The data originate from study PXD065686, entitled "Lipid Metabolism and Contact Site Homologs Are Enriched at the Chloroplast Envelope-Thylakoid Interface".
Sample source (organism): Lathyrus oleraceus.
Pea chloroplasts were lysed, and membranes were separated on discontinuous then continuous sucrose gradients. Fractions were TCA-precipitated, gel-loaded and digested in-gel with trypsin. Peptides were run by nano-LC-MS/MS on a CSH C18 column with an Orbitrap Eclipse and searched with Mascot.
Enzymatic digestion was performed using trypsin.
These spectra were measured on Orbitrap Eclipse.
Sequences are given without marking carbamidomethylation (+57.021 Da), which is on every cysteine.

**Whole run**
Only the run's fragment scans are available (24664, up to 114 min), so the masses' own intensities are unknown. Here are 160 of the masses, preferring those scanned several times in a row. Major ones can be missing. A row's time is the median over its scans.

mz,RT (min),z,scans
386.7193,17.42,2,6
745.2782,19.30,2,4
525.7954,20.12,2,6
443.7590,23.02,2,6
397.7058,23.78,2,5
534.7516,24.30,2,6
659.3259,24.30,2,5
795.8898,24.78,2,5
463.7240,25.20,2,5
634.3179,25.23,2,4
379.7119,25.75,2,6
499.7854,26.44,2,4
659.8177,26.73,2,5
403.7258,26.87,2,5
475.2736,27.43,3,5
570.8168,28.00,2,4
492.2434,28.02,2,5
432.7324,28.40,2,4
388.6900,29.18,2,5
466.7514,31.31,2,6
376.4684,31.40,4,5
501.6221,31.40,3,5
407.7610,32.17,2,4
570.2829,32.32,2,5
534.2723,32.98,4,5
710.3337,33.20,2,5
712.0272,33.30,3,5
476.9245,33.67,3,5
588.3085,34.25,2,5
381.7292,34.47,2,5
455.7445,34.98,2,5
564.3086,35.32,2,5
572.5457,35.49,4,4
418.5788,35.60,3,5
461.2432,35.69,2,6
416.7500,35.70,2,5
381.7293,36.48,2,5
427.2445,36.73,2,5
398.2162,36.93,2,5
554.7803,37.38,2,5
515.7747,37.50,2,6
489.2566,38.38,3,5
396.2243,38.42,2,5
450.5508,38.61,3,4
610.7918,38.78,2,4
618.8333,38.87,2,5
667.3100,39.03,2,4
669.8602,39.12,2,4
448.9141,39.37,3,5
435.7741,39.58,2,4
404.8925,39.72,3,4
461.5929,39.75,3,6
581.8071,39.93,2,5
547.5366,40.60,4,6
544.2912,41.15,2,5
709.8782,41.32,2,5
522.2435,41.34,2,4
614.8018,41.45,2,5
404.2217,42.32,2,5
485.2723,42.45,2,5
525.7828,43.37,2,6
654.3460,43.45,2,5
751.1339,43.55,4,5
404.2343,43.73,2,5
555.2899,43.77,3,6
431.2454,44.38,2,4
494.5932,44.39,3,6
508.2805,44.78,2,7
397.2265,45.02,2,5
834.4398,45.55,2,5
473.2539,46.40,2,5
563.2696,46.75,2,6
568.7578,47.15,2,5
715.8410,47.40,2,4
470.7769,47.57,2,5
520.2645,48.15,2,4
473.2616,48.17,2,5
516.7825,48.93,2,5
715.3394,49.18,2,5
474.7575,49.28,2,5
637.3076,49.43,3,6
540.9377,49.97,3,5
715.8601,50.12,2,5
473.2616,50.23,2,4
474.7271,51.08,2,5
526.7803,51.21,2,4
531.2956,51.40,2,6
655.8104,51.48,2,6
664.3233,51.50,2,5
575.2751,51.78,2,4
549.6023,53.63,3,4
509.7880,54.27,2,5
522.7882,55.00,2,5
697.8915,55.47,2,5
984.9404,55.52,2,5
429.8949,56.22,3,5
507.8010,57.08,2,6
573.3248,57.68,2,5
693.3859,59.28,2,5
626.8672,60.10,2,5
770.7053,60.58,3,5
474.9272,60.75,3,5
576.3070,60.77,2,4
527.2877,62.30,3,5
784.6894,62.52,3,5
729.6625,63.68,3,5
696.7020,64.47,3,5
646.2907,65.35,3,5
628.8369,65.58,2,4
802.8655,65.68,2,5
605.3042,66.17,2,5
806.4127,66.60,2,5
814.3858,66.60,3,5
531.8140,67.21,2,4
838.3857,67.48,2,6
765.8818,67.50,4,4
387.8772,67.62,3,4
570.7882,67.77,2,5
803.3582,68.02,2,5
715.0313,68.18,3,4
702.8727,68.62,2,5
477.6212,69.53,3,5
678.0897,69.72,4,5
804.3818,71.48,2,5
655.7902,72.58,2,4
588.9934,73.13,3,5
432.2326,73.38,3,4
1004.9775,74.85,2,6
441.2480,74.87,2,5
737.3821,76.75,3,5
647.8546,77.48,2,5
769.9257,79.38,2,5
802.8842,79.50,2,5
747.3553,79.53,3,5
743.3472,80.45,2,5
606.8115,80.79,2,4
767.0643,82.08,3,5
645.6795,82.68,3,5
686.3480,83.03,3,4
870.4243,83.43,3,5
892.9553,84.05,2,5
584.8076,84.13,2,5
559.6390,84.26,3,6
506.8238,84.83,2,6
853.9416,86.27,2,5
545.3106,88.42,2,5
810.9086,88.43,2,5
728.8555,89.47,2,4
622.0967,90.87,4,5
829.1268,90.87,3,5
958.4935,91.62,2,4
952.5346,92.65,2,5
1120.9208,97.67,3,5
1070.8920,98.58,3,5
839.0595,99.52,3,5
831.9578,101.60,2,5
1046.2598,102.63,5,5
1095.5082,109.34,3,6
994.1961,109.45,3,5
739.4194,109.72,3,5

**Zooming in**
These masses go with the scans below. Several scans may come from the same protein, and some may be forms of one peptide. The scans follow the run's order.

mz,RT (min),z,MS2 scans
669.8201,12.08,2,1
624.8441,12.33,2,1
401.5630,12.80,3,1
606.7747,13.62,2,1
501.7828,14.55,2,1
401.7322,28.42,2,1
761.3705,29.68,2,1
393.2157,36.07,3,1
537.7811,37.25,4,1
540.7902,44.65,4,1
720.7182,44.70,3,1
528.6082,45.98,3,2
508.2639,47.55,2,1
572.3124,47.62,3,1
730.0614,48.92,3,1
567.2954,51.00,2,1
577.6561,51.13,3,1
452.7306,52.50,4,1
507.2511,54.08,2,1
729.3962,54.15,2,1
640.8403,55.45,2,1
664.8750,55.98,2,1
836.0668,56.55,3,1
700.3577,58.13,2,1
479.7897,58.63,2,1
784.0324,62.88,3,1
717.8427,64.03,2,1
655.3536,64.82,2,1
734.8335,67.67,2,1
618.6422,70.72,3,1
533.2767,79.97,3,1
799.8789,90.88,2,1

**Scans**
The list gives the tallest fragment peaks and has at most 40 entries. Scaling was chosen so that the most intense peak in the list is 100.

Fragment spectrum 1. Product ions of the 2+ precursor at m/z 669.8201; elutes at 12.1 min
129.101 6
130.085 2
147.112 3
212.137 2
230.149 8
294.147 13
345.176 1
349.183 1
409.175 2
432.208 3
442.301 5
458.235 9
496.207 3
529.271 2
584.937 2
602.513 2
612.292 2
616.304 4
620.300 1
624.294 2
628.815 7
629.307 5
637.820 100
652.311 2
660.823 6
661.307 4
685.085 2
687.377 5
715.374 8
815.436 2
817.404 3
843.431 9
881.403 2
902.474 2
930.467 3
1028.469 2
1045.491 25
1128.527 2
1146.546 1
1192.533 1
Explained peaks: 147.112: y1 | 294.147: y2 | 409.175: y3 | 496.207: y4 | 881.403: y8 | 458.235: b4 | 529.271: b5 | 616.304: b6 | 715.374: b7 | 843.431: b8 | 930.467: b9 | 1045.491: b10 | 1192.533: b11 | 129.101: y1-H2O | 130.085: y1-NH3 | 230.149: y2-CH4SO | 345.176: y3-CH4SO | 432.208: y4-CH4SO | 817.404: y8-CH4SO | 349.183: b7-H2O++ | 1028.469: b10-NH3 | 1128.527: b11-CH4SO | 687.377: a7 | 815.436: a8 | 902.474: a9 | 637.820: parent-CH4SO++ | 661.307: parent-NH3++
Suggested sequence: RVSDASVQSDM[Oxidation]K
Certainty: almost certain
Protein: Mediator of RNA polymerase II transcription subunit 37c (KIW84_031828, A0A9D4XTA7)

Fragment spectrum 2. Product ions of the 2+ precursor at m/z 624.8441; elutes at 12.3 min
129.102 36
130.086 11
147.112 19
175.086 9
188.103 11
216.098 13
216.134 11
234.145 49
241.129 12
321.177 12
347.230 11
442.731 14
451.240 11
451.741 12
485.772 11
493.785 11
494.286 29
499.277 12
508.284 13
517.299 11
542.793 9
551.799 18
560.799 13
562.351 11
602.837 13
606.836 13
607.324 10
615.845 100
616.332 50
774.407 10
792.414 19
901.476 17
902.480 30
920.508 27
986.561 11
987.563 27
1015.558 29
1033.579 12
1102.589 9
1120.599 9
Explained peaks: 147.112: y1 | 234.145: y2 | 321.177: y3 | 562.351: y5 | 792.414: y7 | 920.508: y8 | 1033.579: y9 | 517.299: y9++ | 216.098: b2 | 1015.558: b9 | 508.284: b9++ | 1102.589: b10 | 551.799: b10++ | 129.102: y1-H2O | 130.086: y1-NH3 | 216.134: y2-H2O | 774.407: y7-H2O | 902.480: y8-H2O | 499.277: b9-H2O++ | 542.793: b10-H2O++ | 188.103: a2 | 615.845: parent-H2O++ | 616.332: parent-NH3++
Suggested sequence: NTIKDDKISSK
Certainty: almost certain
Protein: a variant or close relative of Mediator of RNA polymerase II transcription subunit 37c (KIW84_031828, A0A9D4XTA7)

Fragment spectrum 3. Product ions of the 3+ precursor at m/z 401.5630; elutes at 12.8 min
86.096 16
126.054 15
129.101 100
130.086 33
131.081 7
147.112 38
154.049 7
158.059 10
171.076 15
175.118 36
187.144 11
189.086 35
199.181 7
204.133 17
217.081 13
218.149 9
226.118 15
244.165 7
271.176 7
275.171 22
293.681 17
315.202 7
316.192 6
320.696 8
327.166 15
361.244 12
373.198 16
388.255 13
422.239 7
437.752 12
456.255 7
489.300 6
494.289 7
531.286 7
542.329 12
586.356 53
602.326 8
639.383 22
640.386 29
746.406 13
Explained peaks: 147.112: y1 | 204.133: y2 | 275.171: y3 | 388.255: y4 | 316.192: y6++ | 746.406: y7 | 437.752: y8++ | 494.289: y9++ | 129.101: y1-H2O | 130.086: y1-NH3 | 86.096: imm L/I
Suggested sequence: NTIKDDKIAGK
Certainty: almost certain
Protein: Mediator of RNA polymerase II transcription subunit 37c (KIW84_031828, A0A9D4XTA7)

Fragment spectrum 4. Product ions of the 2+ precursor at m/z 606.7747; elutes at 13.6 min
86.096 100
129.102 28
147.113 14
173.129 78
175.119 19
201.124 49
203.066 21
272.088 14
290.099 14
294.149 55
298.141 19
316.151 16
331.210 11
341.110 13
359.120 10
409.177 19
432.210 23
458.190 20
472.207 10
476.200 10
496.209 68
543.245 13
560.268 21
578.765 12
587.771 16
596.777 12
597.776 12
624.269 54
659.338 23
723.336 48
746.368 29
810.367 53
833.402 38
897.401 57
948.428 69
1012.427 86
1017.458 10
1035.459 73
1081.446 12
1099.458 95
Explained peaks: 147.113: y1 | 294.149: y2 | 409.177: y3 | 496.209: y4 | 624.269: y5 | 723.336: y6 | 810.367: y7 | 897.401: y8 | 1012.427: y9 | 1099.458: y10 | 201.124: b2 | 316.151: b3 | 129.102: y1-H2O | 432.210: y4-CH4SO | 560.268: y5-CH4SO | 659.338: y6-CH4SO | 746.368: y7-CH4SO | 833.402: y8-CH4SO | 948.428: y9-CH4SO | 1035.459: y10-CH4SO | 1081.446: y10-H2O | 298.141: b3-H2O | 472.207: b5-H2O | 173.129: a2 | 597.776: parent-H2O++ | 203.066: int SD | 272.088: int SDS-H2O | 290.099: int SDS | 86.096: imm L/I
Suggested sequence: ISDSSVQSDM[Oxidation]K
Certainty: almost certain
Protein: a variant or close relative of Mediator of RNA polymerase II transcription subunit 37c (KIW84_031828, A0A9D4XTA7)

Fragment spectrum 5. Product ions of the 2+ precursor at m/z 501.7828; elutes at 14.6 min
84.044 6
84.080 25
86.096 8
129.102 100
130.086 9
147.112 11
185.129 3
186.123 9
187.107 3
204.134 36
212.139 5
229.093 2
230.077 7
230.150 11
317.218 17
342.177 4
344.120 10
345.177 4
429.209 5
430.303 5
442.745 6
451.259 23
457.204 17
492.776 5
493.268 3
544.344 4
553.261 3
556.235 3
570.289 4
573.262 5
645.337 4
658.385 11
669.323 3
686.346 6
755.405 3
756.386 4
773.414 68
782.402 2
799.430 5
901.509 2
Explained peaks: 147.112: y1 | 204.134: y2 | 317.218: y3 | 430.303: y4 | 544.344: y5 | 658.385: y6 | 773.414: y7 | 901.509: y8 | 451.259: y8++ | 230.150: b2 | 345.177: b3 | 573.262: b5 | 686.346: b6 | 799.430: b7 | 129.102: y1-H2O | 130.086: y1-NH3 | 186.123: y2-H2O | 187.107: y2-NH3 | 755.405: y7-H2O | 756.386: y7-NH3 | 442.745: y8-NH3++ | 212.139: b2-H2O | 556.235: b5-NH3 | 669.323: b6-NH3 | 782.402: b7-NH3 | 492.776: parent-H2O++ | 493.268: parent-NH3++ | 229.093: int NN | 230.077: int DN | 342.177: int NNL | 344.120: int DNN | 457.204: int DNNL | 84.080: imm K-NH3 | 86.096: imm L/I
Suggested sequence: TKDNNLLGK
Certainty: almost certain
Protein: a variant or close relative of Mediator of RNA polymerase II transcription subunit 37c (KIW84_031828, A0A9D4XTA7)

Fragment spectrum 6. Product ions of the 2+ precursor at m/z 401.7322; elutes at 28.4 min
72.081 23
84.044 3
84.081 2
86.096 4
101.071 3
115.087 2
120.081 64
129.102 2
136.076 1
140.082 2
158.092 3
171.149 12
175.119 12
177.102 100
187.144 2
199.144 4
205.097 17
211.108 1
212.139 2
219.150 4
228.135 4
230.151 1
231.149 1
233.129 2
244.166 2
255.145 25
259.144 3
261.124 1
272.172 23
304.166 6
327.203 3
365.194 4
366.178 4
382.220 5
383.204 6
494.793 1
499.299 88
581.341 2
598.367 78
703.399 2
Explained peaks: 175.119: y1 | 272.172: y2 | 499.299: y4 | 598.367: y5 | 205.097: b2 | 304.166: b3 | 158.092: y1-NH3 | 255.145: y2-NH3 | 382.220: y3-H2O | 383.204: y3-NH3 | 581.341: y5-NH3 | 177.102: a2 | 171.149: int VV-CO | 199.144: int VV | 228.135: int VQ | 327.203: int VVQ | 72.081: imm V | 84.044: imm Q-NH3 | 101.071: imm Q | 120.081: imm F
Suggested sequence: GFVVQPR
Certainty: highly likely
Protein: Embryo defective 1703 (KIW84_045466, A0A9D4XNW4)

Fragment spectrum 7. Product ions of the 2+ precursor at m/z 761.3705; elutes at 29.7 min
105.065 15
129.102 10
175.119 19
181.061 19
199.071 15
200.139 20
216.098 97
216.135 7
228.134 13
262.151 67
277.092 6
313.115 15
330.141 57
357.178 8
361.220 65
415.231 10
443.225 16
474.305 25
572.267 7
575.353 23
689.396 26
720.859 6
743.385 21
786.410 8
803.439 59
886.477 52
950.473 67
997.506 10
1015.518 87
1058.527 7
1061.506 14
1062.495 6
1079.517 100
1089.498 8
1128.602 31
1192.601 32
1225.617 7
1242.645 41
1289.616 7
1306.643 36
Explained peaks: 175.119: y1 | 262.151: y2 | 361.220: y3 | 474.305: y4 | 575.353: y5 | 689.396: y6 | 803.439: y7 | 950.473: y8 | 1079.517: y9 | 1192.601: y10 | 1306.643: y11 | 216.098: b2 | 330.141: b3 | 443.225: b4 | 572.267: b5 | 786.410: y7-NH3 | 886.477: y8-CH4SO | 1015.518: y9-CH4SO | 1061.506: y9-H2O | 1062.495: y9-NH3 | 1128.602: y10-CH4SO | 1242.645: y11-CH4SO | 1289.616: y11-NH3 | 199.071: b2-NH3 | 313.115: b3-NH3 | 415.231: a4 | 200.139: int NL-CO | 228.134: int NL | 357.178: int NLE
Suggested sequence: SQNLEM[Oxidation]NNTIVSR
Certainty: almost certain
Protein: Embryo defective 1703 (KIW84_045466, A0A9D4XNW4)

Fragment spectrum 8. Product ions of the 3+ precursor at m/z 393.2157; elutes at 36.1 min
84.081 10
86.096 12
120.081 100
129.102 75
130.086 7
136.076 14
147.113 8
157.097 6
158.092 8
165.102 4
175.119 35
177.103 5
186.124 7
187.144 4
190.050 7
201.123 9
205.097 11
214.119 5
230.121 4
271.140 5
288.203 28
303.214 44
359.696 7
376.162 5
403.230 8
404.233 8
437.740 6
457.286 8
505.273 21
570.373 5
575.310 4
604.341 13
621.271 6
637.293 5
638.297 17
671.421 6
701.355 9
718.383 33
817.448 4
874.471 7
Explained peaks: 175.119: y1 | 303.214: y2 | 505.273: y4 | 604.341: y5 | 718.383: y6 | 359.696: y6++ | 817.448: y7 | 874.471: y8 | 437.740: y8++ | 157.097: b2 | 158.092: y1-NH3 | 701.355: y6-NH3 | 129.102: a2 | 177.103: int FG-CO | 186.124: int VN-CO | 205.097: int FG | 214.119: int VN | 271.140: int GVN | 84.081: imm K-NH3 | 120.081: imm F
Suggested sequence: GVFGVNVSDKR
Certainty: almost certain
Protein: Embryo defective 1703 (KIW84_045466, A0A9D4XNW4)

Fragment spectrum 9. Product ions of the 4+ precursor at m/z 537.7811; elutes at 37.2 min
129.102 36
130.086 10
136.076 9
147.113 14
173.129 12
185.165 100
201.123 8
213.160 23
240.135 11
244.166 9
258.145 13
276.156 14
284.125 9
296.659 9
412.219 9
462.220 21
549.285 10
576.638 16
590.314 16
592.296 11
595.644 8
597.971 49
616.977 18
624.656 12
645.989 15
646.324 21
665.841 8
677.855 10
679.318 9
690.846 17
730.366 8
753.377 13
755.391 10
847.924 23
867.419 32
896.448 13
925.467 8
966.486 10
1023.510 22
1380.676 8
Explained peaks: 147.113: y1 | 276.156: y2 | 462.220: y4 | 590.314: y5 | 753.377: y6 | 867.419: y7 | 966.486: y8 | 1023.510: y9 | 1380.676: y12 | 690.846: y12++ | 847.924: y15++ | 896.448: y16++ | 597.971: y16+++ | 616.977: y17+++ | 645.989: y18+++ | 213.160: b2 | 129.102: y1-H2O | 130.086: y1-NH3 | 258.145: y2-H2O | 185.165: a2 | 173.129: int IS-CO | 201.123: int IS | 284.125: int PGE | 412.219: int PGEK | 136.076: imm Y | 646.324: y18+++ 13C
Suggested sequence: VISGPGEKPM[Oxidation]IGVNYKGEEK
Certainty: almost certain
Protein: a variant or close relative of Mediator of RNA polymerase II transcription subunit 37c (KIW84_031828, A0A9D4XTA7)

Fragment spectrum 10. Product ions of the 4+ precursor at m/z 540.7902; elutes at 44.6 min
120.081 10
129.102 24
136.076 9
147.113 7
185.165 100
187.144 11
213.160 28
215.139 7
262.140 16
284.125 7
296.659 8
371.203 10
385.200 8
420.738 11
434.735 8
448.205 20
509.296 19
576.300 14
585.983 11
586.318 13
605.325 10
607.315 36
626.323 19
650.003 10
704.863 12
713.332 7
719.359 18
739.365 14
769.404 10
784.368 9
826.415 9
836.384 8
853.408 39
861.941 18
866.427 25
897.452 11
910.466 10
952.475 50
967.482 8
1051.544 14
Explained peaks: 147.113: y1 | 262.140: y2 | 448.205: y4 | 576.300: y5 | 739.365: y6 | 853.408: y7 | 952.475: y8 | 1051.544: y9 | 704.863: y12++ | 861.941: y15++ | 910.466: y16++ | 607.315: y16+++ | 626.323: y17+++ | 650.003: y18+++ | 213.160: b2 | 129.102: y1-H2O | 836.384: y7-NH3 | 185.165: a2 | 284.125: int PGE | 136.076: imm Y
Suggested sequence: VIAGPGEKPM[Oxidation]IVVNYKGEDK
Certainty: almost certain
Protein: a variant or close relative of Mediator of RNA polymerase II transcription subunit 37c (KIW84_031828, A0A9D4XTA7)

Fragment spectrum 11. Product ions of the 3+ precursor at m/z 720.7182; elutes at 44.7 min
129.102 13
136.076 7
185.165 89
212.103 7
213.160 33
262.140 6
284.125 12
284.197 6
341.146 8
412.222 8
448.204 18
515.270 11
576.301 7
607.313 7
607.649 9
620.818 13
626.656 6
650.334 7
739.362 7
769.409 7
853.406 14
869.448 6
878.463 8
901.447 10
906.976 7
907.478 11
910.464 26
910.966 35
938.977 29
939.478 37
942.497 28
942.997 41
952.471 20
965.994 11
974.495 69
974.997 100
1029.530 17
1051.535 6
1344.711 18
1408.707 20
Same neutral mass as scan 10, in a different charge state and at about the same time. The peaks in common include that scan's y2, y4, y5, y6, y7, y8, y9 and y16++.
Explained peaks: 262.140: y2 | 448.204: y4 | 576.301: y5 | 739.362: y6 | 853.406: y7 | 952.471: y8 | 1051.535: y9 | 1408.707: y12 | 910.464: y16++ | 938.977: y17++ | 974.495: y18++ | 213.160: b2 | 284.197: b3 | 129.102: y1-H2O | 1344.711: y12-CH4SO | 878.463: y16-CH4SO++ | 906.976: y17-CH4SO++ | 942.497: y18-CH4SO++ | 185.165: a2 | 212.103: int GPG | 284.125: int PGE | 341.146: int GPGE | 412.222: int PGEK | 136.076: imm Y | 907.478: y17-CH4SO++ 13C | 910.966: y16++ 13C | 939.478: y17++ 13C | 942.997: y18-CH4SO++ 13C | 974.997: y18++ 13C
Suggested sequence: VIAGPGEKPM[Oxidation]IVVNYKGEDK
Certainty: almost certain
Protein: a variant or close relative of Mediator of RNA polymerase II transcription subunit 37c (KIW84_031828, A0A9D4XTA7)

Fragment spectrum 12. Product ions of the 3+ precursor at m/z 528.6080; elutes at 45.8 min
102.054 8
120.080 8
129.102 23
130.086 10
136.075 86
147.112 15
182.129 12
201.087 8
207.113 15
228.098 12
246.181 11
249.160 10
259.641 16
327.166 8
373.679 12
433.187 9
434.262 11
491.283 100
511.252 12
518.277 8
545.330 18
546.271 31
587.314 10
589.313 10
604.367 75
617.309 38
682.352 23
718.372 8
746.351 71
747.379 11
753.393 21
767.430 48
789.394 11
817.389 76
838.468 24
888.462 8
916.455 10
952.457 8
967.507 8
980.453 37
Explained peaks: 147.112: y1 | 246.181: y2 | 434.262: y4 | 491.283: y5 | 604.367: y6 | 767.430: y7 | 838.468: y8 | 967.507: y9 | 433.187: b3 | 546.271: b4 | 617.309: b5 | 746.351: b6 | 373.679: b6++ | 817.389: b7 | 980.453: b8 | 129.102: y1-H2O | 130.086: y1-NH3 | 682.352: b6-CH4SO | 753.393: b7-CH4SO | 916.455: b8-CH4SO | 518.277: a4 | 589.313: a5 | 789.394: a7 | 952.457: a8 | 201.087: int AE | 102.054: imm E | 136.075: imm Y
Suggested sequence: M[Oxidation]REIAEAYLGSTVK
Certainty: almost certain
Protein: a variant or close relative of Mediator of RNA polymerase II transcription subunit 37c (KIW84_031828, A0A9D4XTA7)

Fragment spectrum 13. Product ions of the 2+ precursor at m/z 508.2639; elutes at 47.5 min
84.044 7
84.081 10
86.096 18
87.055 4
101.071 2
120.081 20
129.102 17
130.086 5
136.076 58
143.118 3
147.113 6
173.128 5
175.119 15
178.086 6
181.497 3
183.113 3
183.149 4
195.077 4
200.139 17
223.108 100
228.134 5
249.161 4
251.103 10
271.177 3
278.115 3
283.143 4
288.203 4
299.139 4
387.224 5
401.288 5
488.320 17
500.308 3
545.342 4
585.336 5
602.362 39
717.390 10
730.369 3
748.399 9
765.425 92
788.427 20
Explained peaks: 175.119: y1 | 288.203: y2 | 401.288: y3 | 488.320: y4 | 602.362: y5 | 765.425: y6 | 251.103: b2 | 271.177: y2-NH3 | 585.336: y5-NH3 | 748.399: y6-NH3 | 223.108: a2 | 278.115: int YN | 86.096: imm L/I | 87.055: imm N | 136.076: imm Y
Suggested sequence: SYYNSLIR
Certainty: almost certain
Protein: Uncharacterized protein (KIW84_031071, A0A9D4XPS4)

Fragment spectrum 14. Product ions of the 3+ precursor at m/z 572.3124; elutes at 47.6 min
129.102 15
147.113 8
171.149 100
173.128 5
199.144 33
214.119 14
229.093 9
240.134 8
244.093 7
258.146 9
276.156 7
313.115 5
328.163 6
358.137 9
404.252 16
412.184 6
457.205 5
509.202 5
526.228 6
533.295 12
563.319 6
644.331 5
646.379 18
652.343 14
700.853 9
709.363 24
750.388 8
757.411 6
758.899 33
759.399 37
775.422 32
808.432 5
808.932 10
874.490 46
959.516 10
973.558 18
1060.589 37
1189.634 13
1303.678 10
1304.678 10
Explained peaks: 147.113: y1 | 276.156: y2 | 404.252: y3 | 533.295: y4 | 646.379: y5 | 775.422: y6 | 874.490: y7 | 973.558: y8 | 1060.589: y9 | 1189.634: y10 | 1303.678: y11 | 652.343: y11++ | 709.363: y12++ | 758.899: y13++ | 808.432: y14++ | 199.144: b2 | 129.102: y1-H2O | 258.146: y2-H2O | 757.411: y6-H2O | 700.853: y12-NH3++ | 750.388: y13-NH3++ | 171.149: a2 | 214.119: int VN | 229.093: int NN | 244.093: int NE | 328.163: int VNN | 358.137: int NNE | 457.205: int VNNE | 759.399: y13++ 13C | 808.932: y14++ 13C | 1304.678: y11 13C
Suggested sequence: VVVNNESVVELEKEK
Certainty: almost certain
Protein: Embryo defective 1703 (KIW84_045466, A0A9D4XNW4)

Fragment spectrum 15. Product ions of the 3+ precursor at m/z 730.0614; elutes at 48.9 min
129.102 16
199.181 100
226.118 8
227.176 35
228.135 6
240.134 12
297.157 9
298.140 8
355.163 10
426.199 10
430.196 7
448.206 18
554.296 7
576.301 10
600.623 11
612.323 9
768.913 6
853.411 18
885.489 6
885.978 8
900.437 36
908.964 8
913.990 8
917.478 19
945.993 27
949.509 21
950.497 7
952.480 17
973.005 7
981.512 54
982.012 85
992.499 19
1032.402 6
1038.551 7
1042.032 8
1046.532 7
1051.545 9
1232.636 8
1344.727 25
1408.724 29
Explained peaks: 448.206: y4 | 576.301: y5 | 853.411: y7 | 952.480: y8 | 1051.545: y9 | 1408.724: y12 | 768.913: y13++ | 917.478: y16++ | 945.993: y17++ | 981.512: y18++ | 227.176: b2 | 129.102: y1-H2O | 430.196: y4-H2O | 1344.727: y12-CH4SO | 908.964: y16-NH3++ | 913.990: y17-CH4SO++ | 949.509: y18-CH4SO++ | 973.005: y18-NH3++ | 199.181: a2 | 226.118: int AGP | 297.157: int AGPA | 298.140: int PAE | 355.163: int GPAE | 982.012: y18++ 13C
Suggested sequence: IIAGPAEKPM[Oxidation]IVVNYKGEDK
Certainty: almost certain
Protein: Mediator of RNA polymerase II transcription subunit 37c (KIW84_031828, A0A9D4XTA7)

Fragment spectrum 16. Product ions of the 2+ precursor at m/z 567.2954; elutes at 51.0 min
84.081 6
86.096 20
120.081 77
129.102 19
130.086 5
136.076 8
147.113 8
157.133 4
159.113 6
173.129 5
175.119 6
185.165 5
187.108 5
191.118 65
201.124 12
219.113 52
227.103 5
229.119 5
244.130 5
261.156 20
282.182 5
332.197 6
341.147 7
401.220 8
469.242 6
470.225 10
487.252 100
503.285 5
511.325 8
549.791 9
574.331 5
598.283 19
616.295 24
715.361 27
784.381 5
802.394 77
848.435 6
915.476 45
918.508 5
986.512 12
Explained peaks: 147.113: y1 | 261.156: y2 | 487.252: y4 | 616.295: y5 | 715.361: y6 | 802.394: y7 | 915.476: y8 | 986.512: y9 | 219.113: b2 | 332.197: b3 | 129.102: y1-H2O | 130.086: y1-NH3 | 244.130: y2-NH3 | 469.242: y4-H2O | 470.225: y4-NH3 | 598.283: y5-H2O | 784.381: y7-H2O | 401.220: b4-H2O | 191.118: a2 | 159.113: int SV-CO | 173.129: int LS-CO | 187.108: int SV | 201.124: int LS | 227.103: int EP | 229.119: int VE | 341.147: int PEN | 84.081: imm K-NH3 | 86.096: imm L/I | 120.081: imm F
Suggested sequence: FALSVEPENK
Certainty: almost certain
Protein: hydroxyacylglutathione hydrolase (KIW84_057983, A0A9D4X7H7)

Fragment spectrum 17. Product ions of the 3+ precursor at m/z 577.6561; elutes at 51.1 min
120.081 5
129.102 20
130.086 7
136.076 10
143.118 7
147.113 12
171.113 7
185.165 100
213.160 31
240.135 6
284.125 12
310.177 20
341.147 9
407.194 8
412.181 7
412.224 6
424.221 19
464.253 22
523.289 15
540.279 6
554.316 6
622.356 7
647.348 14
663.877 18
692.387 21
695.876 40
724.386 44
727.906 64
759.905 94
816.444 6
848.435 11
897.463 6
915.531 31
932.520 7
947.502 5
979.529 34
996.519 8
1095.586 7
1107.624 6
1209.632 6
Compared with scan 10, the neutral mass is about 429.19 Da lighter. Recurring here: that scan's b2 and y1. Shifted by that mass, divided by the ion's charge: that scan's y6 to 310.177 (y2 here), y7 to 424.221 (y3 here), y8 to 523.289 (y4 here), y9 to 622.356 (y5 here), y15++ to 647.348 (y11++ here).
Explained peaks: 147.113: y1 | 310.177: y2 | 424.221: y3 | 523.289: y4 | 622.356: y5 | 979.529: y8 | 1107.624: y9 | 554.316: y9++ | 647.348: y11++ | 695.876: y12++ | 724.386: y13++ | 759.905: y14++ | 816.444: y15++ | 213.160: b2 | 996.519: b10 | 129.102: y1-H2O | 130.086: y1-NH3 | 407.194: y3-NH3 | 915.531: y8-CH4SO | 663.877: y12-CH4SO++ | 692.387: y13-CH4SO++ | 727.906: y14-CH4SO++ | 932.520: b10-CH4SO | 185.165: a2 | 284.125: int PGE | 341.147: int GPGE | 136.076: imm Y
Suggested sequence: VIAGPGEKPM[Oxidation]IVVNYK
Certainty: almost certain
Protein: a variant or close relative of Mediator of RNA polymerase II transcription subunit 37c (KIW84_031828, A0A9D4XTA7)

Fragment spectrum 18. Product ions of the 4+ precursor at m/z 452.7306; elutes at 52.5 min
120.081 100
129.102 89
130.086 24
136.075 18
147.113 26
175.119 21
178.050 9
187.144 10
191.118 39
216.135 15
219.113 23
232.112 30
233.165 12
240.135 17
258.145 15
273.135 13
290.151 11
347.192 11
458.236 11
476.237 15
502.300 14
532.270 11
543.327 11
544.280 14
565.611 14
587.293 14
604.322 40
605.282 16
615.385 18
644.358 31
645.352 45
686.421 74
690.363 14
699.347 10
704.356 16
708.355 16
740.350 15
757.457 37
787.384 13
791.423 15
Explained peaks: 147.113: y1 | 347.192: y3 | 476.237: y4 | 605.282: y5 | 704.356: y6 | 740.350: y12++ | 565.611: y14+++ | 587.293: b5 | 129.102: y1-H2O | 130.086: y1-NH3 | 258.145: y2-H2O | 787.384: y7-CH4SO | 708.355: y12-CH4SO++ | 544.280: b9-NH3++
Suggested sequence: LSKEEIEKM[Oxidation]VEEAEK
Certainty: almost certain
Protein: a variant or close relative of Mediator of RNA polymerase II transcription subunit 37c (KIW84_031828, A0A9D4XTA7)

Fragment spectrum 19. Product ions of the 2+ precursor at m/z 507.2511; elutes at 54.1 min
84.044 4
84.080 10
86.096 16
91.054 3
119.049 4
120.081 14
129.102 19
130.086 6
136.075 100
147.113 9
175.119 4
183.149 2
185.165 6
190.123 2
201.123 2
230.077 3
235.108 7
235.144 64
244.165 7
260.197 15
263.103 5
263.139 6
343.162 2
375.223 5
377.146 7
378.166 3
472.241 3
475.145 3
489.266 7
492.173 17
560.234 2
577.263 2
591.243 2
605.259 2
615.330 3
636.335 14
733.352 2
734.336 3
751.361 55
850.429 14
Explained peaks: 147.113: y1 | 260.197: y2 | 375.223: y3 | 489.266: y4 | 636.335: y5 | 751.361: y6 | 850.429: y7 | 263.139: b2 | 378.166: b3 | 129.102: y1-H2O | 130.086: y1-NH3 | 472.241: y4-NH3 | 733.352: y6-H2O | 734.336: y6-NH3 | 235.144: a2 | 230.077: int ND | 235.108: int DF-CO | 263.103: int DF | 343.162: int NDL | 377.146: int DFN | 492.173: int DFND | 84.080: imm K-NH3 | 86.096: imm L/I | 120.081: imm F | 136.075: imm Y
Suggested sequence: YVDFNDLK
Certainty: almost certain
Protein: Embryo defective 1703 (KIW84_045466, A0A9D4XNW4)

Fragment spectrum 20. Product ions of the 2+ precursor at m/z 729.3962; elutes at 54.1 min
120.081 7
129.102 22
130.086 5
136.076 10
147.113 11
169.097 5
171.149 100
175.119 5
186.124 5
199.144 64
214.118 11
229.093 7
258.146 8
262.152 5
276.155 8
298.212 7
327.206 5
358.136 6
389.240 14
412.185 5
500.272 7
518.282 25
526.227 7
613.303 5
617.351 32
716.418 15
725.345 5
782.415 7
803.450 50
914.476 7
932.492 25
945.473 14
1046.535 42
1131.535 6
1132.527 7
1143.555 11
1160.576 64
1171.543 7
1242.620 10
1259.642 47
Against scan 14, the neutral mass is about 257.14 Da lighter. Shared peaks include scan 14's b2, y1 and y2. Shifted by that mass: that scan's y5 to 389.240 (y3 here), y6 to 518.282 (y4 here), y7 to 617.351 (y5 here), y8 to 716.418 (y6 here), y9 to 803.450 (y7 here).
Explained peaks: 147.113: y1 | 276.155: y2 | 389.240: y3 | 518.282: y4 | 617.351: y5 | 716.418: y6 | 803.450: y7 | 932.492: y8 | 1046.535: y9 | 1160.576: y10 | 1259.642: y11 | 199.144: b2 | 298.212: b3 | 129.102: y1-H2O | 130.086: y1-NH3 | 258.146: y2-H2O | 500.272: y4-H2O | 914.476: y8-H2O | 1143.555: y10-NH3 | 1242.620: y11-NH3 | 725.345: b7-NH3 | 171.149: a2 | 186.124: int VN-CO | 214.118: int VN | 229.093: int NN | 358.136: int NNE
Suggested sequence: VVVNNESVVELEK
Certainty: almost certain
Protein: Embryo defective 1703 (KIW84_045466, A0A9D4XNW4)

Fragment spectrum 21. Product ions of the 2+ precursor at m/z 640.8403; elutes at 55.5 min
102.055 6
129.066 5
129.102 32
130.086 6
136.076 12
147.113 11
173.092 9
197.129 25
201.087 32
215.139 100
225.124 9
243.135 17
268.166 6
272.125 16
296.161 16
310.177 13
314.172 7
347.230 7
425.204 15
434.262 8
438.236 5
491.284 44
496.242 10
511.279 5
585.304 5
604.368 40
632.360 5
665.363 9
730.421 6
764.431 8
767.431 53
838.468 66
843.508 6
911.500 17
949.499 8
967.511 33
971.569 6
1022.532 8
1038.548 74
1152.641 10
Relative to scan 12, the neutral mass is about 303.14 Da lighter. Shared peaks include that scan's y1, y4, y5, y6, y7, y8 and y9. Moved by the same mass: that scan's b4 to 243.135 (b2 here), b5 to 314.172 (b3 here).
Explained peaks: 147.113: y1 | 347.230: y3 | 434.262: y4 | 491.284: y5 | 604.368: y6 | 767.431: y7 | 838.468: y8 | 967.511: y9 | 1038.548: y10 | 243.135: b2 | 314.172: b3 | 129.102: y1-H2O | 130.086: y1-NH3 | 949.499: y9-H2O | 225.124: b2-H2O | 296.161: b3-H2O | 425.204: b4-H2O | 496.242: b5-H2O | 102.055: a1 | 215.139: a2 | 173.092: int AE-CO | 201.087: int AE | 272.125: int AEA | 136.076: imm Y
Suggested sequence: EIAEAYLGSTVK
Certainty: almost certain
Protein: a variant or close relative of Mediator of RNA polymerase II transcription subunit 37c (KIW84_031828, A0A9D4XTA7)
Another precursor seems to contribute: KLQFVNLQYK, charge 2, m/z 640.87; its peaks: 310.177: y2 | 438.236: y3 | 665.363: y5 | 764.431: y6 | 843.508: b7 | 911.500: y7 | 971.569: b8 | 1152.641: y9

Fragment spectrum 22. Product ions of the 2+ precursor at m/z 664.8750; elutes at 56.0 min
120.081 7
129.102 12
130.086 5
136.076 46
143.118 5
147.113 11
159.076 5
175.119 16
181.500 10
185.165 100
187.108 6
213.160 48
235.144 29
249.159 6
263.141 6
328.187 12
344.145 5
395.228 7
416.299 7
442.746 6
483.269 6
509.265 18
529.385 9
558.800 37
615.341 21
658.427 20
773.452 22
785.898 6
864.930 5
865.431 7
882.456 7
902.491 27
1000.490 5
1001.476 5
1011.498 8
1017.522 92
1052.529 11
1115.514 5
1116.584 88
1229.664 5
Explained peaks: 175.119: y1 | 416.299: y3 | 529.385: y4 | 658.427: y5 | 773.452: y6 | 902.491: y7 | 1017.522: y8 | 509.265: y8++ | 1116.584: y9 | 558.800: y9++ | 1229.664: y10 | 615.341: y10++ | 213.160: b2 | 442.746: y7-H2O++ | 1000.490: y8-NH3 | 185.165: a2 | 328.187: int LVD | 344.145: int VDE
Suggested sequence: VLVDEDEILKR
Certainty: almost certain
Protein: Embryo defective 1703 (KIW84_045466, A0A9D4XNW4)

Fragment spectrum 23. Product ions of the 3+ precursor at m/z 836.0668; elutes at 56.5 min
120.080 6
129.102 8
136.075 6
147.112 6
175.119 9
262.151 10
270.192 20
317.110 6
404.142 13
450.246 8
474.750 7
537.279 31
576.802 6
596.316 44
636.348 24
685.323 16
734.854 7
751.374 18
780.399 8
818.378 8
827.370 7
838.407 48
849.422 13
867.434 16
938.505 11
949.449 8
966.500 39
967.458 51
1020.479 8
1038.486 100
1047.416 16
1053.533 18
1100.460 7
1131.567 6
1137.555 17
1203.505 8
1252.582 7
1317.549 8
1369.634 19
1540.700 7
Explained peaks: 175.119: y1 | 450.246: y3 | 537.279: y4 | 636.348: y5 | 751.374: y6 | 838.407: y7 | 967.458: y8 | 1038.486: y9 | 1137.555: y10 | 1252.582: y11 | 1540.700: y14 | 270.192: b2 | 596.316: b5 | 780.399: b7 | 867.434: b8 | 966.500: b9 | 1053.533: b10 | 1369.634: b13 | 685.323: b13++ | 734.854: b14++ | 1020.479: y9-H2O | 849.422: b8-H2O | 474.750: b9-H2O++ | 938.505: a9 | 317.110: int SND | 404.142: int SSND | 120.080: imm F
Suggested sequence: RIPNDPSSVSSNDVAESDVSFQR
Certainty: almost certain
Protein: Embryo defective 1703 (KIW84_045466, A0A9D4XNW4)

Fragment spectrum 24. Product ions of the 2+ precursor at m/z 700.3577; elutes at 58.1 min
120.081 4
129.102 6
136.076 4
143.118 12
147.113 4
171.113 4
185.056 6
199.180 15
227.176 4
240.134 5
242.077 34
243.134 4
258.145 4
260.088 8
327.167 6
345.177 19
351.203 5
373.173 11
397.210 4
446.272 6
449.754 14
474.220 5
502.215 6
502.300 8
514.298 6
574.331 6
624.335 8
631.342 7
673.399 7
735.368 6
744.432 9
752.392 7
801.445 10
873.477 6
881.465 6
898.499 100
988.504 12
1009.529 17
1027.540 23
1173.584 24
Explained peaks: 147.113: y1 | 502.300: y4 | 631.342: y5 | 744.432: y6 | 801.445: y7 | 898.499: y8 | 449.754: y8++ | 1027.540: y9 | 260.088: b3 | 373.173: b4 | 502.215: b5 | 129.102: y1-H2O | 258.145: y2-NH3 | 1009.529: y9-H2O | 185.056: b2-H2O | 242.077: b3-H2O | 345.177: a4 | 474.220: a5 | 143.118: int GI-CO | 171.113: int GI | 243.134: int IE | 397.210: int GIEP | 624.335: int PGLENL
Suggested sequence: DSGIEPGLENLQK
Certainty: almost certain
Protein: Embryo defective 1703 (KIW84_045466, A0A9D4XNW4)
Another precursor seems to contribute: IIGQDEAVQAISR, charge 2, m/z 700.38; its peaks: 227.176: b2 | 446.272: y4 | 574.331: y5 | 673.399: y6 | 873.477: y8 | 988.504: y9 | 1173.584: y11

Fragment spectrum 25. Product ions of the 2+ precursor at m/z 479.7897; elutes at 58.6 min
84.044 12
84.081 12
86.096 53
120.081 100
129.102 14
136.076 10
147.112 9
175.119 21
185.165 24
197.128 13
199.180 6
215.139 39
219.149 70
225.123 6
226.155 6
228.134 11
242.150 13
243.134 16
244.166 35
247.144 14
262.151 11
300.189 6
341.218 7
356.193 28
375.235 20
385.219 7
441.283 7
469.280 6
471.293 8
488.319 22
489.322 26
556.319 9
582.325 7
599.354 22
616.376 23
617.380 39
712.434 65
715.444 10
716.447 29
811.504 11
Explained peaks: 147.112: y1 | 244.166: y2 | 471.293: y4 | 599.354: y5 | 712.434: y6 | 811.504: y7 | 247.144: b2 | 129.102: y1-H2O | 226.155: y2-H2O | 582.325: y5-NH3 | 219.149: a2 | 228.134: int NL | 242.150: int LQ | 341.218: int VLQ | 356.193: int LQN | 469.280: int LQNL | 84.044: imm Q-NH3 | 84.081: imm K-NH3 | 86.096: imm L/I | 120.081: imm F
Suggested sequence: FVLQNLPK
Certainty: almost certain
Protein: valine--tRNA ligase (KIW84_012304, A0A9D5BHB4)
Another precursor seems to contribute: ELVQILSR, charge 2, m/z 479.29; its peaks: 175.119: y1 | 243.134: b2 | 262.151: y2 | 375.235: y3 | 488.319: y4 | 616.376: y5 | 715.444: y6

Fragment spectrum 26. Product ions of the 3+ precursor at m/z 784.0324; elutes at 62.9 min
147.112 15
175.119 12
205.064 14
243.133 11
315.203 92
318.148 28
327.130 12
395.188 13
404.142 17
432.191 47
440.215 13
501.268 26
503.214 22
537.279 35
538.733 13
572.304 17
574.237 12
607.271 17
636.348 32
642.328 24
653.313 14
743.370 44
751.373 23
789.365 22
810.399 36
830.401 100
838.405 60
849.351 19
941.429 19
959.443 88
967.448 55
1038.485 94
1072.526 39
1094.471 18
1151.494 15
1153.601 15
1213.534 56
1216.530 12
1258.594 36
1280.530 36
Against scan 23, the neutral mass is about 156.10 Da lighter. The peaks in common include scan 23's y1, y4, y5, y6, y7, y8 and y9. Shifted by that mass: that scan's b5 to 440.215 (b4 here), b9 to 810.399 (b8 here), b13 to 1213.534 (b12 here).
Explained peaks: 175.119: y1 | 537.279: y4 | 636.348: y5 | 751.373: y6 | 838.405: y7 | 967.448: y8 | 1038.485: y9 | 440.215: b4 | 810.399: b8 | 1213.534: b12 | 607.271: b6-NH3 | 327.130: int PND | 404.142: int SSND
Suggested sequence: IPNDPSSVSSNDVAESDVSFQR
Certainty: highly likely
Protein: Embryo defective 1703 (KIW84_045466, A0A9D4XNW4)

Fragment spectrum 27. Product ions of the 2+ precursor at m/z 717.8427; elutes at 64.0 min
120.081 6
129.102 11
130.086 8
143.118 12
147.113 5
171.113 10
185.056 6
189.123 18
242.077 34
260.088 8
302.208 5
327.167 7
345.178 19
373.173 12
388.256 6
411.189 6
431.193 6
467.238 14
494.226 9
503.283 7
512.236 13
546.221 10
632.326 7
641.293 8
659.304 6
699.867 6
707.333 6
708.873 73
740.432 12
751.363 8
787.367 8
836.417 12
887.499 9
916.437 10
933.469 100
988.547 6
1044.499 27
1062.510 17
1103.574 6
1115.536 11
Explained peaks: 147.113: y1 | 388.256: y3 | 503.283: y4 | 632.326: y5 | 836.417: y7 | 933.469: y8 | 467.238: y8++ | 1062.510: y9 | 260.088: b3 | 373.173: b4 | 129.102: y1-H2O | 130.086: y1-NH3 | 916.437: y8-NH3 | 1044.499: y9-H2O | 185.056: b2-H2O | 242.077: b3-H2O | 345.178: a4 | 143.118: int GI-CO | 171.113: int GI | 431.193: int EPGF | 546.221: int PGFED | 659.304: int PGFEDL | 120.081: imm F
Suggested sequence: DSGIEPGFEDLQK
Certainty: almost certain
Protein: Embryo defective 1703 (KIW84_045466, A0A9D4XNW4)

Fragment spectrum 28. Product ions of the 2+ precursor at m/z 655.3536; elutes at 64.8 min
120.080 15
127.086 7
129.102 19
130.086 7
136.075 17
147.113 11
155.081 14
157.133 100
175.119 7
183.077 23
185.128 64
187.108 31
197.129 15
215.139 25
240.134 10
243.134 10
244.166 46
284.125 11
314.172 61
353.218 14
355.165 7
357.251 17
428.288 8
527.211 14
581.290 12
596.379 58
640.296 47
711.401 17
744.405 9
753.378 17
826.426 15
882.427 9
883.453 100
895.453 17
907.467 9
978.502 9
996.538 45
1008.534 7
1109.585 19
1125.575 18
Explained peaks: 147.113: y1 | 244.166: y2 | 357.251: y3 | 428.288: y4 | 596.379: y6 | 711.401: y7 | 826.426: y8 | 883.453: y9 | 996.538: y10 | 1125.575: y11 | 185.128: b2 | 314.172: b3 | 882.427: b9 | 129.102: y1-H2O | 130.086: y1-NH3 | 581.290: b6-H2O | 157.133: a2 | 215.139: int LE-CO | 240.134: int PAA | 243.134: int LE | 284.125: int DPA | 353.218: int PAAL
Suggested sequence: ALEIGDDPAALPK
Certainty: almost certain
Protein: GTP-binding protein (KIW84_073052, Q08149)

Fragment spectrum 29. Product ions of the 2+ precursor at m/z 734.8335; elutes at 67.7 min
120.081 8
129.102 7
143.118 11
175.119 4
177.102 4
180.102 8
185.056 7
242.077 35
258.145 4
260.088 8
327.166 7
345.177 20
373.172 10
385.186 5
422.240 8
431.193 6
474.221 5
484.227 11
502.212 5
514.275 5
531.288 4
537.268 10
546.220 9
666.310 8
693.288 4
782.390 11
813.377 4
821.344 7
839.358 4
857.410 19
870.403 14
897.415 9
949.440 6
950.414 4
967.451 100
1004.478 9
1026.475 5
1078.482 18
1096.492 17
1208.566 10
Explained peaks: 422.240: y3 | 537.268: y4 | 666.310: y5 | 813.377: y6 | 870.403: y7 | 967.451: y8 | 484.227: y8++ | 1096.492: y9 | 260.088: b3 | 373.172: b4 | 502.212: b5 | 129.102: y1-H2O | 258.145: y2-NH3 | 949.440: y8-H2O | 1078.482: y9-H2O | 185.056: b2-H2O | 242.077: b3-H2O | 345.177: a4 | 474.221: a5 | 431.193: int EPGF | 546.220: int PGFED | 693.288: int PGFEDF | 120.081: imm F
Suggested sequence: DSGIEPGFEDFQK
Certainty: almost certain
Protein: Embryo defective 1703 (KIW84_045466, A0A9D4XNW4)

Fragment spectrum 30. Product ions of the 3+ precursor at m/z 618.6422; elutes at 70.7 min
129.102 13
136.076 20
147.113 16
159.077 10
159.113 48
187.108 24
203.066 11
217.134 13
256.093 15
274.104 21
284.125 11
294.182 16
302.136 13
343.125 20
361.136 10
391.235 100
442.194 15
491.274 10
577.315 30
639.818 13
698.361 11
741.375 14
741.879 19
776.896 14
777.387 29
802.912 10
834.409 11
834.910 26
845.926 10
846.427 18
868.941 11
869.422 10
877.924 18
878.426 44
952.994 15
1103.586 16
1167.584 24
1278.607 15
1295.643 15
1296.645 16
Explained peaks: 147.113: y1 | 294.182: y2 | 391.235: y3 | 577.315: y4 | 1167.584: y9 | 1295.643: y10 | 741.375: y12++ | 776.896: y13++ | 834.409: y14++ | 877.924: y15++ | 187.108: b2 | 302.136: b3 | 129.102: y1-H2O | 1103.586: y9-CH4SO | 639.818: y10-NH3++ | 845.926: y15-CH4SO++ | 284.125: b3-H2O | 442.194: b5-H2O | 159.113: a2 | 159.077: int AS | 203.066: int SD | 256.093: int SDA-H2O | 274.104: int SDA | 361.136: int SDAS | 741.879: y12++ 13C | 846.427: y15-CH4SO++ 13C | 1296.645: y10 13C
Suggested sequence: VSDASVQSDM[Oxidation]KLWPFK
Certainty: almost certain
Protein: Mediator of RNA polymerase II transcription subunit 37c (KIW84_031828, A0A9D4XTA7)

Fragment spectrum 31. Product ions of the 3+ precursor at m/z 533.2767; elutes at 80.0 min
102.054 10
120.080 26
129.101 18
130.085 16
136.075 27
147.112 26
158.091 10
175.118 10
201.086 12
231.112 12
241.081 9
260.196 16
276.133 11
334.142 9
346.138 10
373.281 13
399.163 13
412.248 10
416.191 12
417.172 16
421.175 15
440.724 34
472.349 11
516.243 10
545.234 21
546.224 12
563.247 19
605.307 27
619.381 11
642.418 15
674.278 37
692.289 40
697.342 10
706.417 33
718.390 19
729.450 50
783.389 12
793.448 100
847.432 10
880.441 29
Explained peaks: 147.112: y1 | 260.196: y2 | 373.281: y3 | 472.349: y4 | 619.381: y5 | 706.417: y6 | 793.448: y7 | 276.133: b2 | 563.247: b5 | 692.289: b6 | 129.101: y1-H2O | 130.085: y1-NH3 | 642.418: y6-CH4SO | 729.450: y7-CH4SO | 346.138: b3-NH3 | 416.191: b4-H2O | 417.172: b4-NH3 | 545.234: b5-H2O | 546.224: b5-NH3 | 674.278: b6-H2O | 201.086: int AE | 334.142: int SM[Oxidation]V | 421.175: int SSM[Oxidation]V | 102.054: imm E | 120.080: imm F
Suggested sequence: QFSAEEISSM[Oxidation]VLIK
Certainty: almost certain
Protein: a variant or close relative of Mediator of RNA polymerase II transcription subunit 37c (KIW84_031828, A0A9D4XTA7)

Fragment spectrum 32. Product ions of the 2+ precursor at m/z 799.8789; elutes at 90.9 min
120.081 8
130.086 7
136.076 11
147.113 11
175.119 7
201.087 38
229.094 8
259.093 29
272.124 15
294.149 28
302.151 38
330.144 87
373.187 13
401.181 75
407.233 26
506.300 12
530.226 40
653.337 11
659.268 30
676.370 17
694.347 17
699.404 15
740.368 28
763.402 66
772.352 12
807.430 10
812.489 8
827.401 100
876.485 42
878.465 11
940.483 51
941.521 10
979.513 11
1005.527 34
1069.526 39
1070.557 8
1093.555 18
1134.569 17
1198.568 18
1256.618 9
Explained peaks: 147.113: y1 | 294.149: y2 | 407.233: y3 | 506.300: y4 | 653.337: y5 | 740.368: y6 | 827.401: y7 | 940.483: y8 | 1069.526: y9 | 1198.568: y10 | 330.144: b3 | 401.181: b4 | 530.226: b5 | 659.268: b6 | 772.352: b7 | 130.086: y1-NH3 | 676.370: y6-CH4SO | 763.402: y7-CH4SO | 876.485: y8-CH4SO | 1005.527: y9-CH4SO | 1134.569: y10-CH4SO | 302.151: a3 | 373.187: a4 | 201.087: int AE | 259.093: int EE | 272.124: int AAE | 120.081: imm F
Suggested sequence: [Gln->pyro-Glu]-QFAAEEISSM[Oxidation]VLM[Oxidation]K
Certainty: almost certain
Protein: Mediator of RNA polymerase II transcription subunit 37c (KIW84_031828, A0A9D4XTA7)

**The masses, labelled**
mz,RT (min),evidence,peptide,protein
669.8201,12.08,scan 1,RVSDASVQSDM[Oxidation]K,Mediator of RNA polymerase II transcription subunit 37c (A0A9D4XTA7)
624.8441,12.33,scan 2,NTIKDDKISSK,a variant or close relative of Mediator of RNA polymerase II transcription subunit 37c (A0A9D4XTA7)
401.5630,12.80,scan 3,NTIKDDKIAGK,Mediator of RNA polymerase II transcription subunit 37c (A0A9D4XTA7)
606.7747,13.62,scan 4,ISDSSVQSDM[Oxidation]K,a variant or close relative of Mediator of RNA polymerase II transcription subunit 37c (A0A9D4XTA7)
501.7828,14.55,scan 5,TKDNNLLGK,a variant or close relative of Mediator of RNA polymerase II transcription subunit 37c (A0A9D4XTA7)
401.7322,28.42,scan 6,GFVVQPR,Embryo defective 1703 (A0A9D4XNW4)
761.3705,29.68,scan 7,SQNLEM[Oxidation]NNTIVSR,Embryo defective 1703 (A0A9D4XNW4)
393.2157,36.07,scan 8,GVFGVNVSDKR,Embryo defective 1703 (A0A9D4XNW4)
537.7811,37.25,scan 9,VISGPGEKPM[Oxidation]IGVNYKGEEK,a variant or close relative of Mediator of RNA polymerase II transcription subunit 37c (A0A9D4XTA7)
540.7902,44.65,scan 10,VIAGPGEKPM[Oxidation]IVVNYKGEDK,a variant or close relative of Mediator of RNA polymerase II transcription subunit 37c (A0A9D4XTA7)
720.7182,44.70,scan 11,VIAGPGEKPM[Oxidation]IVVNYKGEDK,a variant or close relative of Mediator of RNA polymerase II transcription subunit 37c (A0A9D4XTA7)
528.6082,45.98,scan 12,M[Oxidation]REIAEAYLGSTVK,a variant or close relative of Mediator of RNA polymerase II transcription subunit 37c (A0A9D4XTA7)
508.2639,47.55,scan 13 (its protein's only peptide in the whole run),SYYNSLIR,Uncharacterized protein (A0A9D4XPS4) (rests on one peptide)
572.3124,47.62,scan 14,VVVNNESVVELEKEK,Embryo defective 1703 (A0A9D4XNW4)
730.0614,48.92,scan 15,IIAGPAEKPM[Oxidation]IVVNYKGEDK,Mediator of RNA polymerase II transcription subunit 37c (A0A9D4XTA7)
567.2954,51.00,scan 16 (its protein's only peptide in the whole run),FALSVEPENK,hydroxyacylglutathione hydrolase (A0A9D4X7H7) (rests on one peptide)
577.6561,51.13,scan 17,VIAGPGEKPM[Oxidation]IVVNYK,a variant or close relative of Mediator of RNA polymerase II transcription subunit 37c (A0A9D4XTA7)
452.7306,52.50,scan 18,LSKEEIEKM[Oxidation]VEEAEK,a variant or close relative of Mediator of RNA polymerase II transcription subunit 37c (A0A9D4XTA7)
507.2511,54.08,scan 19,YVDFNDLK,Embryo defective 1703 (A0A9D4XNW4)
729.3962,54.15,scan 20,VVVNNESVVELEK,Embryo defective 1703 (A0A9D4XNW4)
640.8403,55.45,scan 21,EIAEAYLGSTVK,a variant or close relative of Mediator of RNA polymerase II transcription subunit 37c (A0A9D4XTA7)
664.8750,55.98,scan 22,VLVDEDEILKR,Embryo defective 1703 (A0A9D4XNW4)
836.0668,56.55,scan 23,RIPNDPSSVSSNDVAESDVSFQR,Embryo defective 1703 (A0A9D4XNW4)
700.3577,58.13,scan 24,DSGIEPGLENLQK,Embryo defective 1703 (A0A9D4XNW4)
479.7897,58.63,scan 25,FVLQNLPK,valine--tRNA ligase (A0A9D5BHB4)
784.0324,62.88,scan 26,IPNDPSSVSSNDVAESDVSFQR,Embryo defective 1703 (A0A9D4XNW4)
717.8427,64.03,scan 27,DSGIEPGFEDLQK,Embryo defective 1703 (A0A9D4XNW4)
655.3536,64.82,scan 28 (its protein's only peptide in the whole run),ALEIGDDPAALPK,GTP-binding protein (Q08149) (rests on one peptide)
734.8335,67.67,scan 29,DSGIEPGFEDFQK,Embryo defective 1703 (A0A9D4XNW4)
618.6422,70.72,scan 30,VSDASVQSDM[Oxidation]KLWPFK,Mediator of RNA polymerase II transcription subunit 37c (A0A9D4XTA7)
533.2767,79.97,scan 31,QFSAEEISSM[Oxidation]VLIK,a variant or close relative of Mediator of RNA polymerase II transcription subunit 37c (A0A9D4XTA7)
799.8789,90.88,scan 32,[Gln->pyro-Glu]-QFAAEEISSM[Oxidation]VLM[Oxidation]K,Mediator of RNA polymerase II transcription subunit 37c (A0A9D4XTA7)

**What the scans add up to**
- Scans 1, 2, 3, 4, 5, 9, 10, 11, 12, 15, 17, 18, 21, 30, 31 and 32: 15 peptides of Mediator of RNA polymerase II transcription subunit 37c (KIW84_031828, A0A9D4XTA7) or of its close relatives.
- Scans 6, 7, 8, 14, 19, 20, 22, 23, 24, 26, 27 and 29: 12 peptides of Embryo defective 1703 (KIW84_045466, A0A9D4XNW4). These scans cover residues 84-121, 169-179, 245-251, 551-571, 608-620, 676-688, 744-756 and 1325-1335 of its 1341 residues.